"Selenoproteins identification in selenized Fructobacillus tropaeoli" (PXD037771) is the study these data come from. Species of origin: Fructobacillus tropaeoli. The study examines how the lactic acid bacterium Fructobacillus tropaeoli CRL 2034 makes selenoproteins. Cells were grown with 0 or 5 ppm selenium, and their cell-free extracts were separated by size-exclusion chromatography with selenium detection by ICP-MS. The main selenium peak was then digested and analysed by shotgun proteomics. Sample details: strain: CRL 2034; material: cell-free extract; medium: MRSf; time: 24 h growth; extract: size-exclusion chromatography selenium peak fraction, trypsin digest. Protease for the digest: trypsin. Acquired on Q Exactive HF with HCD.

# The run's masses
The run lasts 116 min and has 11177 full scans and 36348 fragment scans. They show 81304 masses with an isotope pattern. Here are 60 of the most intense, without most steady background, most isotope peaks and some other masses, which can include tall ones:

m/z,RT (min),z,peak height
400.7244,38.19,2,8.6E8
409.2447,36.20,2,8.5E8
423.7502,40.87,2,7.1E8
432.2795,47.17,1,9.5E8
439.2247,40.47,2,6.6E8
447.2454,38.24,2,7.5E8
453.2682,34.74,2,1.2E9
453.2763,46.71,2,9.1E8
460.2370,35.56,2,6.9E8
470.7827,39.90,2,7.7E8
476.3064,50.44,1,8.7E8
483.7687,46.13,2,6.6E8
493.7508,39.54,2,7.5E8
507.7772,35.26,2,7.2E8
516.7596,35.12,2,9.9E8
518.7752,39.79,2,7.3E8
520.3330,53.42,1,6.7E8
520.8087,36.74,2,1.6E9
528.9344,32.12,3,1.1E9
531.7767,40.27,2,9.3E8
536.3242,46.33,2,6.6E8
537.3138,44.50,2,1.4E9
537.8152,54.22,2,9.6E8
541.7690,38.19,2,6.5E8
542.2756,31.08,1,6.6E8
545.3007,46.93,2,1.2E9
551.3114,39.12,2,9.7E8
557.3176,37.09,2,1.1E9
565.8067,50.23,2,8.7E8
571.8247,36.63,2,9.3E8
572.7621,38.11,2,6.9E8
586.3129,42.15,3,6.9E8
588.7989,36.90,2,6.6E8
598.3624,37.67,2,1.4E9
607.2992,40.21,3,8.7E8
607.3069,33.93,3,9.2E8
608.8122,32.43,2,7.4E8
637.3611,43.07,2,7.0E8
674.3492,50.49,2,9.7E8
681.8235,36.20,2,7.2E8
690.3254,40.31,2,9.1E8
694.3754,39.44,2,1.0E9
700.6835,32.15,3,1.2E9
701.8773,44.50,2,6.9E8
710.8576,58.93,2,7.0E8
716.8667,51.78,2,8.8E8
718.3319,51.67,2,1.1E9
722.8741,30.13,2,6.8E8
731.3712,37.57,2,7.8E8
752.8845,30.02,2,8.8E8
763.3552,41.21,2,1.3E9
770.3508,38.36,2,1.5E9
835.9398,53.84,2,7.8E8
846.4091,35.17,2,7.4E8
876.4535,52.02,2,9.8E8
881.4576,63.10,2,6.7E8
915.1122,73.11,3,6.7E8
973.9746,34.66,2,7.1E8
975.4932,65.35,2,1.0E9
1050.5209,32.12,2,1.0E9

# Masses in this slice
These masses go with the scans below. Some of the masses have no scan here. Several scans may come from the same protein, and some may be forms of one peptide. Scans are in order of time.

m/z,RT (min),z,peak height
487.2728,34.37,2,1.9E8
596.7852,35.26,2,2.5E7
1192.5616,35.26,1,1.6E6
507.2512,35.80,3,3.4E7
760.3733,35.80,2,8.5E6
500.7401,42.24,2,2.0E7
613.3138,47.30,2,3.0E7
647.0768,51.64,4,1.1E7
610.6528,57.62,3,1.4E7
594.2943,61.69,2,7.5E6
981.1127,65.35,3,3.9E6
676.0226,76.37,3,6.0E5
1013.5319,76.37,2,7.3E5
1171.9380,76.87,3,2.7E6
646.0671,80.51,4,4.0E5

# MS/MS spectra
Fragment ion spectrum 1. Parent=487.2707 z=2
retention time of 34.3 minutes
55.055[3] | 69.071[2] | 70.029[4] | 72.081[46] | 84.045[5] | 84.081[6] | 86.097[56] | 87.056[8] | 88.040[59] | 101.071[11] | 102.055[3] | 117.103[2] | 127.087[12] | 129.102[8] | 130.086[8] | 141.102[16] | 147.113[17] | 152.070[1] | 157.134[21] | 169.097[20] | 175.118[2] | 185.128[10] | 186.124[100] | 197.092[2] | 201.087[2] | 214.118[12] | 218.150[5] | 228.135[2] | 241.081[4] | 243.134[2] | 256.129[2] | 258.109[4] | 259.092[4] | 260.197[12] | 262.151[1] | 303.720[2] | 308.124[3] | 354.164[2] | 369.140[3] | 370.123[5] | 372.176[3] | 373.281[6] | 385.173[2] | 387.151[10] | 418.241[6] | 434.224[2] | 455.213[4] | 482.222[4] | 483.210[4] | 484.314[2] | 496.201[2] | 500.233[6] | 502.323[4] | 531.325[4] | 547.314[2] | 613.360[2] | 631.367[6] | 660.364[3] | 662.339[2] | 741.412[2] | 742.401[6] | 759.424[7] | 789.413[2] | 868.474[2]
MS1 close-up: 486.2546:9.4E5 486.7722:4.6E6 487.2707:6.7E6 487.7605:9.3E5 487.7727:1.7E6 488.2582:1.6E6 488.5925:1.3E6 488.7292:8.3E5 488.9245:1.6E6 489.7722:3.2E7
Fragment matches: 72.081 immonium V; 84.045 immonium E-H2O; 84.081 immonium K-NH3; 86.097 immonium L/I; 87.056 a1; 101.071 immonium Q; 102.055 immonium E; 129.102 y1-H2O; 130.086 y1-NH3; 147.113 y1; 186.124 a2; 197.092 b2-NH3; 214.118 b2; 228.135 internal VQ; 241.081 internal EE-H2O; 243.134 internal EI; 258.109 internal QE; 259.092 internal EE; 260.197 y2; 354.164 internal EEI-H2O; 369.140 internal QEE-H2O; 372.176 internal EEI; 373.281 y3; 387.151 internal QEE; 484.314 y4-H2O; 500.233 internal QEEI; 502.323 y4; 613.360 y5-H2O; 631.367 y5; 741.412 y6-H2O; 742.401 y6-NH3; 759.424 y6
Best match: NVQEEIIK with an M+1 precursor
Match confidence: probable
From: Elongation factor G (fusA, A0A3F3HA15)
Likely co-fragmented peptide: IAEELGVSR (2+), giving 175.118 y1; 185.128 b2; 262.151 y2; 418.241 y4; 531.325 y5; 660.364 y6; 789.413 y7

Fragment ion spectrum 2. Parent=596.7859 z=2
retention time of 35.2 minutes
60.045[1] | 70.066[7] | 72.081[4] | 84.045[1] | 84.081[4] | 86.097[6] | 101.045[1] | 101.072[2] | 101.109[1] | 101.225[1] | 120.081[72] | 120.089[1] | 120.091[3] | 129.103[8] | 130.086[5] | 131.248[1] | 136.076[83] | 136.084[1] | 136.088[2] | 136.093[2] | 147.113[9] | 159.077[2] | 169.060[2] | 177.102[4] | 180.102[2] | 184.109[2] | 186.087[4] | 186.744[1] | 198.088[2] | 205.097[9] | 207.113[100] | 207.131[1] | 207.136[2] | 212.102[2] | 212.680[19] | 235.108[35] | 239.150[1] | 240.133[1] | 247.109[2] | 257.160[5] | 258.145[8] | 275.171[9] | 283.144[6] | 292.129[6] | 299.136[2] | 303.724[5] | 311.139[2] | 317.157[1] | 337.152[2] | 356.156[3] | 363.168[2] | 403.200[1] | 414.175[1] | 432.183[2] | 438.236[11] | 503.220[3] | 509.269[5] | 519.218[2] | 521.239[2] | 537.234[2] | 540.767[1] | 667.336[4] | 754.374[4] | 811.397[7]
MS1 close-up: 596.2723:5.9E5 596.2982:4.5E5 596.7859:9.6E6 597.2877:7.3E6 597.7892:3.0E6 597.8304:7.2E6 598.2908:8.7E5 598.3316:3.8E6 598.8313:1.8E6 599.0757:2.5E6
Fragment matches: 60.045 immonium S; 84.045 immonium Q-NH3; 84.081 immonium K-NH3; 101.072 immonium Q; 120.081 immonium F; 129.103 y1-H2O; 130.086 y1-NH3; 136.076 immonium Y; 147.113 y1; 159.077 internal SA; 177.102 internal FG-CO; 205.097 internal FG; 207.113 a2; 235.108 b2; 257.160 y2-H2O; 258.145 y2-NH3; 275.171 y2; 283.144 internal YF-CO; 292.129 internal YQ; 311.139 internal YF; 363.168 internal AYQ; 438.236 y3; 509.269 y4; 667.336 y6; 754.374 y7; 811.397 y8
Best match: AYFGSASAYQK
Match confidence: confident
From: GMP reductase (guaC, A0A3F3H096)

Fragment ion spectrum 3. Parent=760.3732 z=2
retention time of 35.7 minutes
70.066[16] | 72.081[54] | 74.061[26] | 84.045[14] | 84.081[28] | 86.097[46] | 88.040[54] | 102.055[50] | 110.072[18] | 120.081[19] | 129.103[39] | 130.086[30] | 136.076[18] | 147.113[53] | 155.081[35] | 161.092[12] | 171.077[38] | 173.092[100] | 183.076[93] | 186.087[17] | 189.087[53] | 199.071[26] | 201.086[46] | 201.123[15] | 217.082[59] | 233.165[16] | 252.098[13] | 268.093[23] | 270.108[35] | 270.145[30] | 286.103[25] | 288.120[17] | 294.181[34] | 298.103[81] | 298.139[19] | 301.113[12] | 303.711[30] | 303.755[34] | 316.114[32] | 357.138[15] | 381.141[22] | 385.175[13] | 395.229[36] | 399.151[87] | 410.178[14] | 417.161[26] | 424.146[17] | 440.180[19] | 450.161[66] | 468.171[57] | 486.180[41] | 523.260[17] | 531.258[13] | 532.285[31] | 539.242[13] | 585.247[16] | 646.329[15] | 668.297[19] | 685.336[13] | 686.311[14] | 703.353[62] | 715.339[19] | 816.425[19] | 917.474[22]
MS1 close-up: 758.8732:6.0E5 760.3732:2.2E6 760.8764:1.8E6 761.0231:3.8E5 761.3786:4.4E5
Fragment matches: 72.081 immonium V; 74.061 immonium T; 84.045 immonium E-H2O; 84.081 immonium K-NH3; 86.097 immonium L/I; 88.040 immonium D; 102.055 a1; 110.072 immonium H; 120.081 immonium F; 129.103 y1-H2O; 130.086 y1-NH3; 147.113 y1; 161.092 internal TS-CO; 171.077 internal TS-H2O; 173.092 a2; 183.076 b2-H2O; 189.087 internal TS; 199.071 internal DT-H2O; 201.086 b2; 201.123 internal VT; 217.082 internal DT; 288.120 a3; 294.181 y2; 298.103 b3-H2O; 316.114 b3; 395.229 y3; 399.151 b4-H2O; 410.178 internal GNHT; 417.161 b4; 486.180 b5-H2O; 532.285 y4; 585.247 b6-H2O; 646.329 y5; 685.336 y6-H2O; 703.353 y6; 816.425 y7; 917.474 y8
Best match: EADTSVTLGNHTFK
Match confidence: confident
From: GMP reductase (guaC, A0A3F3H096)

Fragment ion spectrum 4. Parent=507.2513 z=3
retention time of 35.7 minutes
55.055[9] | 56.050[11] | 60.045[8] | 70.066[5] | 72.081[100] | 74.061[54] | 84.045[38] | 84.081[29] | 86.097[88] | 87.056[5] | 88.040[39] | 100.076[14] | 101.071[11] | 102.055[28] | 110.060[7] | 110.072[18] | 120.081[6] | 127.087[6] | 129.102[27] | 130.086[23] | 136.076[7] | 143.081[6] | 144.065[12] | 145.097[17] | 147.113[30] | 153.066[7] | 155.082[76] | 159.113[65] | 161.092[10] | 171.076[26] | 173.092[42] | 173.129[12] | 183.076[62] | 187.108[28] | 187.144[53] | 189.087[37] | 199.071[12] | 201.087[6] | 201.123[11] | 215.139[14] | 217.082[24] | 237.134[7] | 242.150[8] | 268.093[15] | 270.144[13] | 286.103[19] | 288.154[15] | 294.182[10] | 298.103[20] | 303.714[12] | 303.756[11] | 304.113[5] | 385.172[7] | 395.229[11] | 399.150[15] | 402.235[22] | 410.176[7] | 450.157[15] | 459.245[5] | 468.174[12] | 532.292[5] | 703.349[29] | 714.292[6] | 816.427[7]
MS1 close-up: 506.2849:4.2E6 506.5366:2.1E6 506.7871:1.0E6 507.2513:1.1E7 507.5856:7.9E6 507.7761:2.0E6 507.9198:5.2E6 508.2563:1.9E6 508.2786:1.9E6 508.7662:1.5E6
The same neutral mass as scan 3, in a different charge state and at about the same time. Shared peaks include scan 3's b2, y1, y2, y3, y4, y6 and y7.
Fragment matches: 60.045 immonium S; 72.081 immonium V; 74.061 y1 2+; 84.045 immonium E-H2O; 84.081 immonium K-NH3; 86.097 immonium L/I; 87.056 immonium N; 88.040 immonium D; 102.055 a1; 110.072 immonium H; 120.081 immonium F; 129.102 y1-H2O; 130.086 y1-NH3; 147.113 y1; 159.113 internal SV-CO; 161.092 internal TS-CO; 171.076 internal TS-H2O; 173.092 a2; 173.129 internal VT-CO; 183.076 b2-H2O; 187.108 internal SV; 187.144 internal TL-CO; 189.087 internal TS; 199.071 internal DT-H2O; 201.087 b2; 201.123 internal VT; 215.139 internal TL; 217.082 internal DT; 270.144 internal TSV-H2O; 286.103 internal DTS-H2O; 288.154 internal TSV; 294.182 y2; 298.103 b3-H2O; 304.113 internal DTS; 395.229 y3; 399.150 b4-H2O; 410.176 internal GNHT; 459.245 y8 2+; 532.292 y4; 703.349 y6; 816.427 y7
Best match: EADTSVTLGNHTFK
Match confidence: confident
From: GMP reductase (guaC, A0A3F3H096)

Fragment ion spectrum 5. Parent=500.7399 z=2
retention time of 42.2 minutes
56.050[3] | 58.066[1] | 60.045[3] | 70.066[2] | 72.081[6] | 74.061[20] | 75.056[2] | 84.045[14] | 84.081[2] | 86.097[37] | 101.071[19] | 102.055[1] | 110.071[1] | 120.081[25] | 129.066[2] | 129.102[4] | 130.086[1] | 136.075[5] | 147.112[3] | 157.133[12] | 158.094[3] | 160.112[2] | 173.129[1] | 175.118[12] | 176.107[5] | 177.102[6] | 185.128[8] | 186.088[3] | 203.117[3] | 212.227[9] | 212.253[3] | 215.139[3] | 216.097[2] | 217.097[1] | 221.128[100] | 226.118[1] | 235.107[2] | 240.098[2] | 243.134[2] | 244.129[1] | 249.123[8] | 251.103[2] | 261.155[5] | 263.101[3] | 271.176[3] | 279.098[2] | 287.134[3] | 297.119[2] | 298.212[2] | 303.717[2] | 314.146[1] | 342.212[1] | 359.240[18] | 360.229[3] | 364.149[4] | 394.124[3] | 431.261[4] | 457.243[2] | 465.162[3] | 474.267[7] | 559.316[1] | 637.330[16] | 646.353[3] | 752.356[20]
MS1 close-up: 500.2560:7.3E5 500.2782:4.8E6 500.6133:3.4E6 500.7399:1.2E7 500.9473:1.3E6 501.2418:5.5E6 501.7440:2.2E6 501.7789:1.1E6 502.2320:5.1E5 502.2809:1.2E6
Fragment matches: 74.061 a1; 86.097 immonium L/I; 120.081 immonium F; 136.075 immonium Y; 158.094 y1-NH3; 175.118 y1; 221.128 a2; 235.107 internal FD-CO; 249.123 b2; 251.103 internal DY-CO; 263.101 internal FD; 271.176 y2-NH3; 279.098 internal DY; 342.212 y3-NH3; 359.240 y3; 364.149 b3; 394.124 internal DYD; 457.243 y4-NH3; 465.162 internal DYDA; 474.267 y4; 637.330 y5; 752.356 y6
Best match: TFDYDAIR
Match confidence: confident
From: GMP reductase (guaC, A0A3F3H096)
Likely co-fragmented peptide: ALLEQGQLSQAVNK (3+), giving 147.112 y1; 185.128 b2; 261.155 y2; 298.212 b3; 431.261 y4; 559.316 y5; 646.353 y6

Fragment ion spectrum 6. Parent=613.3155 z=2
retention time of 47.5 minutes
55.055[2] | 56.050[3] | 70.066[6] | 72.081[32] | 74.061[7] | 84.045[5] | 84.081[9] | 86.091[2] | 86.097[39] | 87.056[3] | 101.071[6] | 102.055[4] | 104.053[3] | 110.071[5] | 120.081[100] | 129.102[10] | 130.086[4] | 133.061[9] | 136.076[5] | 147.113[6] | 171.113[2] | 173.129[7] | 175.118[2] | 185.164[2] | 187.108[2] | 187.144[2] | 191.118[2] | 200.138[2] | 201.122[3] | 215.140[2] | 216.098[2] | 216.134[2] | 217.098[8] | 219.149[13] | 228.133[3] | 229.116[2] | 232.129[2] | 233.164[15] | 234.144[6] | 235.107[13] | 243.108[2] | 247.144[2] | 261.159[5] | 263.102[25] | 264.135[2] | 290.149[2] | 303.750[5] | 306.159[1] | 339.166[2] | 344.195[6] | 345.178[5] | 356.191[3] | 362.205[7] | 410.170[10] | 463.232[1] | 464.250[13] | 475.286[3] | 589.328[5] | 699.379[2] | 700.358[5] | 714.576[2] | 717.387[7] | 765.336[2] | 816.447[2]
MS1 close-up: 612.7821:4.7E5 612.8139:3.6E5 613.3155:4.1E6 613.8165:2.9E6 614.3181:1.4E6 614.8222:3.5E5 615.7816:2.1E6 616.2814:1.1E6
Fragment matches: 72.081 immonium V; 84.045 immonium Q-NH3; 84.081 immonium K-NH3; 86.097 immonium L/I; 87.056 immonium N; 101.071 immonium Q; 120.081 immonium F; 129.102 y1-H2O; 130.086 y1-NH3; 147.113 y1; 200.138 internal VQ-CO; 216.098 internal QS; 216.134 y2-H2O; 219.149 internal FV-CO; 228.133 internal VQ; 234.144 y2; 235.107 a2; 243.108 internal QN; 247.144 internal FV; 263.102 b2; 344.195 y3-H2O; 345.178 y3-NH3; 356.191 internal QNI; 362.205 y3; 410.170 b3; 475.286 y4; 589.328 y5; 699.379 y6-H2O; 700.358 y6-NH3; 717.387 y6; 816.447 y7
Best match: FDFVQNIQSK
Match confidence: confident
From: GMP reductase (guaC, A0A3F3H096)

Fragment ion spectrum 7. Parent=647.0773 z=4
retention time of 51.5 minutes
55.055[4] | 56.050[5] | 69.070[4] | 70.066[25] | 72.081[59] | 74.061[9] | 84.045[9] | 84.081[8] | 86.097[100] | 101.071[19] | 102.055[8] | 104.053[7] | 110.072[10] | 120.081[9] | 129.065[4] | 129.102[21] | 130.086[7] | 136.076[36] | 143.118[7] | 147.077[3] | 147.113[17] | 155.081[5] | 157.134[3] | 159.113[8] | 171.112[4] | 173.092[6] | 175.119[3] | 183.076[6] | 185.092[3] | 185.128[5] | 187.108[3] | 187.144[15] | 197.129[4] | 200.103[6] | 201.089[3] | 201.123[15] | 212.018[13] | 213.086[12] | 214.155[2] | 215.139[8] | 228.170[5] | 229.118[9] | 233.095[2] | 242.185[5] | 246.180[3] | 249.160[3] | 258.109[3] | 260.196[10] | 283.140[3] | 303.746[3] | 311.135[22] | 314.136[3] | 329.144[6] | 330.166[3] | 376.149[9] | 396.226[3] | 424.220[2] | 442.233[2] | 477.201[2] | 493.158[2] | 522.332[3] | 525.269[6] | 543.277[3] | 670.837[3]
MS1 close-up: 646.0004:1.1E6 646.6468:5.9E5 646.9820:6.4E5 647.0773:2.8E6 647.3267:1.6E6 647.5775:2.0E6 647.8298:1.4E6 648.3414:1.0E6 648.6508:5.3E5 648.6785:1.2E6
Fragment matches: 70.066 immonium P; 72.081 immonium V; 74.061 y1 2+; 84.045 immonium E-H2O; 84.081 immonium K-NH3; 86.097 immonium L/I; 101.071 immonium Q; 102.055 a1; 110.072 immonium H; 129.102 y1-H2O; 130.086 y1-NH3; 136.076 immonium Y; 143.118 internal VA-CO; 147.113 y1; 171.112 internal VA; 173.092 a2; 183.076 b2-H2O; 185.092 internal PD-CO; 187.144 internal IT-CO; 197.129 internal IT-H2O; 200.103 internal AQ; 201.089 b2; 201.123 internal ID-CO; 213.086 internal PD; 215.139 internal IT; 229.118 internal ID; 242.185 y2-H2O; 260.196 y2; 311.135 b3-H2O; 314.136 internal TPD; 329.144 b3; 330.166 internal TID; 376.149 internal PDY; 424.220 b4-H2O; 442.233 b4; 477.201 internal TPDY; 522.332 y4; 525.269 b5-H2O; 543.277 b5; 670.837 y12 2+
Best match: EAQITPDYITIDVAHGHSDYVIK
Match confidence: probable
From: GMP reductase (guaC, A0A3F3H096)

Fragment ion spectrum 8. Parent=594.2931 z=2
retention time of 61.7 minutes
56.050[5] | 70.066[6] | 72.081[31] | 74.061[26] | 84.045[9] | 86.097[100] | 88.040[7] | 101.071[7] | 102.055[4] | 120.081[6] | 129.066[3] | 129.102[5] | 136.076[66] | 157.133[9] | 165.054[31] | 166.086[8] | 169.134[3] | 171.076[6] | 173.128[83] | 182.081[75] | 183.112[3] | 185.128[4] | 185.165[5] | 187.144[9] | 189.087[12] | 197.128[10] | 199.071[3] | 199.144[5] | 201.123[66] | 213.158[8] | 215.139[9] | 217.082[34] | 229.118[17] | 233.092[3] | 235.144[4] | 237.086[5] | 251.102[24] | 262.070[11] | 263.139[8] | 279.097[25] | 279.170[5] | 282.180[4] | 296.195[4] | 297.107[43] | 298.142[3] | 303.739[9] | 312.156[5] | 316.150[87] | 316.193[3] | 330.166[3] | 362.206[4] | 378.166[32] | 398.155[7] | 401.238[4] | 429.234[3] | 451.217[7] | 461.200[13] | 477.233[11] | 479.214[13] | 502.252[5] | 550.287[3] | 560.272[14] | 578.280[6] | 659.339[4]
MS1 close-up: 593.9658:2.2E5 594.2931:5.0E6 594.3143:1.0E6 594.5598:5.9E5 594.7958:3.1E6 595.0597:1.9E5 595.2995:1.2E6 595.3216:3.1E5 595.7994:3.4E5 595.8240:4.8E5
Fragment matches: 72.081 immonium V; 74.061 a1; 86.097 immonium L/I; 88.040 immonium D; 136.076 immonium Y; 173.128 a2; 182.081 y1; 183.112 b2-H2O; 185.165 internal VL-CO; 187.144 internal LT-CO; 189.087 internal TD-CO; 197.128 internal LT-H2O; 199.071 internal TD-H2O; 199.144 internal VV; 201.123 b2; 213.158 internal VL; 215.139 internal LT; 217.082 internal TD; 235.144 internal YV-CO; 263.139 internal YV; 279.097 y2-H2O; 297.107 y2; 298.142 b3-H2O; 312.156 internal LTD-H2O; 316.150 b3; 330.166 internal LTD; 362.206 internal YVV; 378.166 internal VDY; 398.155 y3; 429.234 internal VLTD; 451.217 a4; 461.200 b4-H2O; 477.233 internal VDYV; 479.214 b4; 550.287 a5; 560.272 b5-H2O; 578.280 b5; 659.339 b6-H2O
Best match: TVDYVVLTDY
Match confidence: confident
From: GMP reductase (guaC, A0A3F3H096)

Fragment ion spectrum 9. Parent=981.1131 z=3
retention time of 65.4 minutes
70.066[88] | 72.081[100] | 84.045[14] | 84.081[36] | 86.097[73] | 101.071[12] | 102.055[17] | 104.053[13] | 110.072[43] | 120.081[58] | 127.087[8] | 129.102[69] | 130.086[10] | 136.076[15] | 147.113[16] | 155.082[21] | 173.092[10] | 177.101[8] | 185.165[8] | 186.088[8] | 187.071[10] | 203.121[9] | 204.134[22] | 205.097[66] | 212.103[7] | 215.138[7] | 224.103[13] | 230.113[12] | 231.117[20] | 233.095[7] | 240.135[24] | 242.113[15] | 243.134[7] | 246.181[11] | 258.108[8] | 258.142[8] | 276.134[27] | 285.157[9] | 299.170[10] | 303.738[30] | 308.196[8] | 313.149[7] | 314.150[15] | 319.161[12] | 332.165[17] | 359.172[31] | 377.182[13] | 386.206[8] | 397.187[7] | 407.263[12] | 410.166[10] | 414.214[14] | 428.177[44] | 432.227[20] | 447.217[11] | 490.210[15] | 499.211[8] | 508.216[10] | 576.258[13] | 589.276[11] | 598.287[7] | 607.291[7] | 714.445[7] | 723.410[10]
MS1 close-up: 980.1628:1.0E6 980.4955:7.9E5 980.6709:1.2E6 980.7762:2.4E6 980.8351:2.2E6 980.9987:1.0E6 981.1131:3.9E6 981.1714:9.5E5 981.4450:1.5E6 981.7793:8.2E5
Fragment matches: 70.066 immonium P; 72.081 immonium V; 84.045 immonium E-H2O; 84.081 immonium K-NH3; 86.097 immonium L/I; 101.071 immonium Q; 102.055 immonium E; 104.053 immonium M; 110.072 immonium H; 120.081 immonium F; 127.087 internal PG-CO; 129.102 y1-H2O; 130.086 y1-NH3; 147.113 y1; 155.082 internal PG; 173.092 internal AT; 177.101 a2; 203.121 internal MV-CO; 204.134 y2; 205.097 b2; 212.103 internal GAT-H2O; 215.138 internal IE-CO; 230.113 internal GAT; 231.117 internal MV; 233.095 internal TM; 243.134 internal IE; 258.108 internal EQ; 276.134 b3; 319.161 y3; 332.165 internal TMV; 359.172 b4-H2O; 377.182 b4; 447.217 y4; 490.210 b5-H2O; 576.258 y5; 589.276 b6-H2O; 607.291 b6
Best match: FGATMVMVGSMFAGHDETPGDLIEQDGK with an M+1 precursor
Match confidence: probable
From: GMP reductase (guaC, A0A3F3H096)

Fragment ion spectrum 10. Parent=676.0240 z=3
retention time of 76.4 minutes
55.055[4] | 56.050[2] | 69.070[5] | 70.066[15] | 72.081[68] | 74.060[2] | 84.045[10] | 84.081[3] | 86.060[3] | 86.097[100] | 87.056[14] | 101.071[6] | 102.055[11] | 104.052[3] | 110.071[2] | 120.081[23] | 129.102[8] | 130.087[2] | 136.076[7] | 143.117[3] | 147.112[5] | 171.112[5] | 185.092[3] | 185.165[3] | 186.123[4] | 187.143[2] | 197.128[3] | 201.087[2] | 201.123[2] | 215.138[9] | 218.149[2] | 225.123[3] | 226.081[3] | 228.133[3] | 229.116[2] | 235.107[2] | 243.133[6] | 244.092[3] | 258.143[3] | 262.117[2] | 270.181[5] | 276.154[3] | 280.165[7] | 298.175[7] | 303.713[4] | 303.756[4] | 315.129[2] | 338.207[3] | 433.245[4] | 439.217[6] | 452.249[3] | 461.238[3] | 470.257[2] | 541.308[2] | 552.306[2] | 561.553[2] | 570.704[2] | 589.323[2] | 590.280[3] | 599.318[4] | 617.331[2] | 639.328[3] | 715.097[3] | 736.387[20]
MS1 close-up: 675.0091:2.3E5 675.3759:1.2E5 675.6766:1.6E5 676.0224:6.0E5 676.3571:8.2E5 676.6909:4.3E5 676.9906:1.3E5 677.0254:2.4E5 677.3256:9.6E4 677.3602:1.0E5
Fragment matches: 70.066 immonium P; 72.081 immonium V; 74.060 y1 2+; 84.045 immonium E-H2O; 84.081 immonium K-NH3; 86.097 immonium L/I; 87.056 immonium N; 102.055 a1; 120.081 immonium F; 129.102 y1-H2O; 130.087 y1-NH3; 136.076 immonium Y; 147.112 y1; 185.092 internal PS; 201.087 internal AE; 201.123 internal SL; 215.138 a2; 225.123 b2-H2O; 226.081 internal EN-H2O; 228.133 internal LN; 243.133 b2; 244.092 internal EN; 258.143 y2-H2O; 262.117 internal NF; 276.154 y2; 280.165 internal IPS-H2O; 298.175 internal IPS; 315.129 internal AEN; 338.207 b3-H2O; 439.217 y3; 452.249 b4-H2O; 461.238 internal PSLY; 470.257 b4; 552.306 y4; 590.280 internal PSLYE; 599.318 b5-H2O; 617.331 b5; 639.328 y5; 736.387 y6
Best match: ELLNFFAENVIPSLYEK
Match confidence: confident
From: AcrR family (R53137_KAKDMLNK_00954, A0ABN9YWH5)

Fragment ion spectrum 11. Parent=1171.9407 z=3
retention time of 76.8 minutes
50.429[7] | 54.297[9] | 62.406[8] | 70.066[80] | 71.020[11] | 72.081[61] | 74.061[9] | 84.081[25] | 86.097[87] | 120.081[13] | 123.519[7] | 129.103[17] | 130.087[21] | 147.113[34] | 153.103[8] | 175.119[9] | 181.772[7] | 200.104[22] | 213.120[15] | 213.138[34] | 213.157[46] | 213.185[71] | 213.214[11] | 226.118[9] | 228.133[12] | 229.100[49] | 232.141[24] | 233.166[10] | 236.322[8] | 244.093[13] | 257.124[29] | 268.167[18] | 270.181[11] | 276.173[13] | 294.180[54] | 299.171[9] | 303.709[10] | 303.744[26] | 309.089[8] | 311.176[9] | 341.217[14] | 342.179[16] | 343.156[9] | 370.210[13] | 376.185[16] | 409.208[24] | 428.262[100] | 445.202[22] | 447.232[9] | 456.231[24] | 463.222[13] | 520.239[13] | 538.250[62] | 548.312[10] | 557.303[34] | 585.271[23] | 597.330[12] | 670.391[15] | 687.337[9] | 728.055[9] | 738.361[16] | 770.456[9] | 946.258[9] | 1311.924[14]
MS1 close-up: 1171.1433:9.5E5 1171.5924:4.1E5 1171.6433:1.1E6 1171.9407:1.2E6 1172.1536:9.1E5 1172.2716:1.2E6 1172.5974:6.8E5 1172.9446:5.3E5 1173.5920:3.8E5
Fragment matches: no ion series assigned
Best match: unassigned

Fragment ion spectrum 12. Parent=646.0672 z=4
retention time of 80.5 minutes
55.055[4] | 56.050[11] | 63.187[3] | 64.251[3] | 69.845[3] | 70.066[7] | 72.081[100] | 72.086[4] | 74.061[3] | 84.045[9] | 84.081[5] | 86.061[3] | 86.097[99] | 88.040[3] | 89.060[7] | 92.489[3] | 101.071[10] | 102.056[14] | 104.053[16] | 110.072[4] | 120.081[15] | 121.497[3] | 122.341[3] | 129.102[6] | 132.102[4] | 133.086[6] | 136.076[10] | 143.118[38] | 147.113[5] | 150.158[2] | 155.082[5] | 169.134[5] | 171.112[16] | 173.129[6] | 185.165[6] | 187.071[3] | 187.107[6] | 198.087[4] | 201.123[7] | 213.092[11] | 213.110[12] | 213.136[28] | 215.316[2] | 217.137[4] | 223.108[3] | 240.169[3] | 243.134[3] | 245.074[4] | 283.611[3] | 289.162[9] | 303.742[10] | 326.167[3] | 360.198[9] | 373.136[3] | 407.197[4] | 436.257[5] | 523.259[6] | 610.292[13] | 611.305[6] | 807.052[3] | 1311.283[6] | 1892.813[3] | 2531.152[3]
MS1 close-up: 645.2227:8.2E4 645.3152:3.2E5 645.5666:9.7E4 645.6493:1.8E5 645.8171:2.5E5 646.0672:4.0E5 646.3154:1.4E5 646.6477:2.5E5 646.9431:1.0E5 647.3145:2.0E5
Fragment matches: 70.066 immonium P; 74.061 immonium T; 84.045 immonium E-H2O; 86.097 immonium L/I; 88.040 immonium D; 101.071 immonium Q; 102.056 immonium E; 104.053 immonium M; 136.076 immonium Y; 155.082 b2; 240.169 a3; 289.162 y3; 360.198 y4; 523.259 y5; 610.292 y6; 611.305 b6
Best match: GPIQNTLTEMEEDIQSAISYAGGR with an M+1 precursor
Match confidence: probable
From: GMP reductase (guaC, A0A3F3H096)

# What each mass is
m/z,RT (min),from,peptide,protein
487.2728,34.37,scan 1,NVQEEIIK with an M+1 precursor,fusA
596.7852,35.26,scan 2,AYFGSASAYQK,guaC
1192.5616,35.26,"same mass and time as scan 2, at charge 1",AYFGSASAYQK,guaC
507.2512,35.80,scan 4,EADTSVTLGNHTFK,guaC
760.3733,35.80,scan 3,EADTSVTLGNHTFK,guaC
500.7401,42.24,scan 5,TFDYDAIR,guaC
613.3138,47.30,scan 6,FDFVQNIQSK,guaC
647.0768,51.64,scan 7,EAQITPDYITIDVAHGHSDYVIK,guaC
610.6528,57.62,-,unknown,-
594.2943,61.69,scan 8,TVDYVVLTDY,guaC
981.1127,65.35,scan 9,FGATMVMVGSMFAGHDETPGDLIEQDGK with an M+1 precursor,guaC
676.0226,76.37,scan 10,ELLNFFAENVIPSLYEK,AcrR family (A0ABN9YWH5)
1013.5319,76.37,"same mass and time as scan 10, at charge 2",ELLNFFAENVIPSLYEK,AcrR family (A0ABN9YWH5)
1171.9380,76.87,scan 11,unknown,-
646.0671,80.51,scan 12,GPIQNTLTEMEEDIQSAISYAGGR with an M+1 precursor,guaC

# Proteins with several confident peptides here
- Scans 2, 3, 4, 5, 6, 7, 8, 9 and 12: 8 peptides of GMP reductase (guaC, A0A3F3H096). These scans cover residues 3-10, 23-36, 74-83, 106-128, 221-248, 252-262, 279-302 and 309-318 of its 318 residues.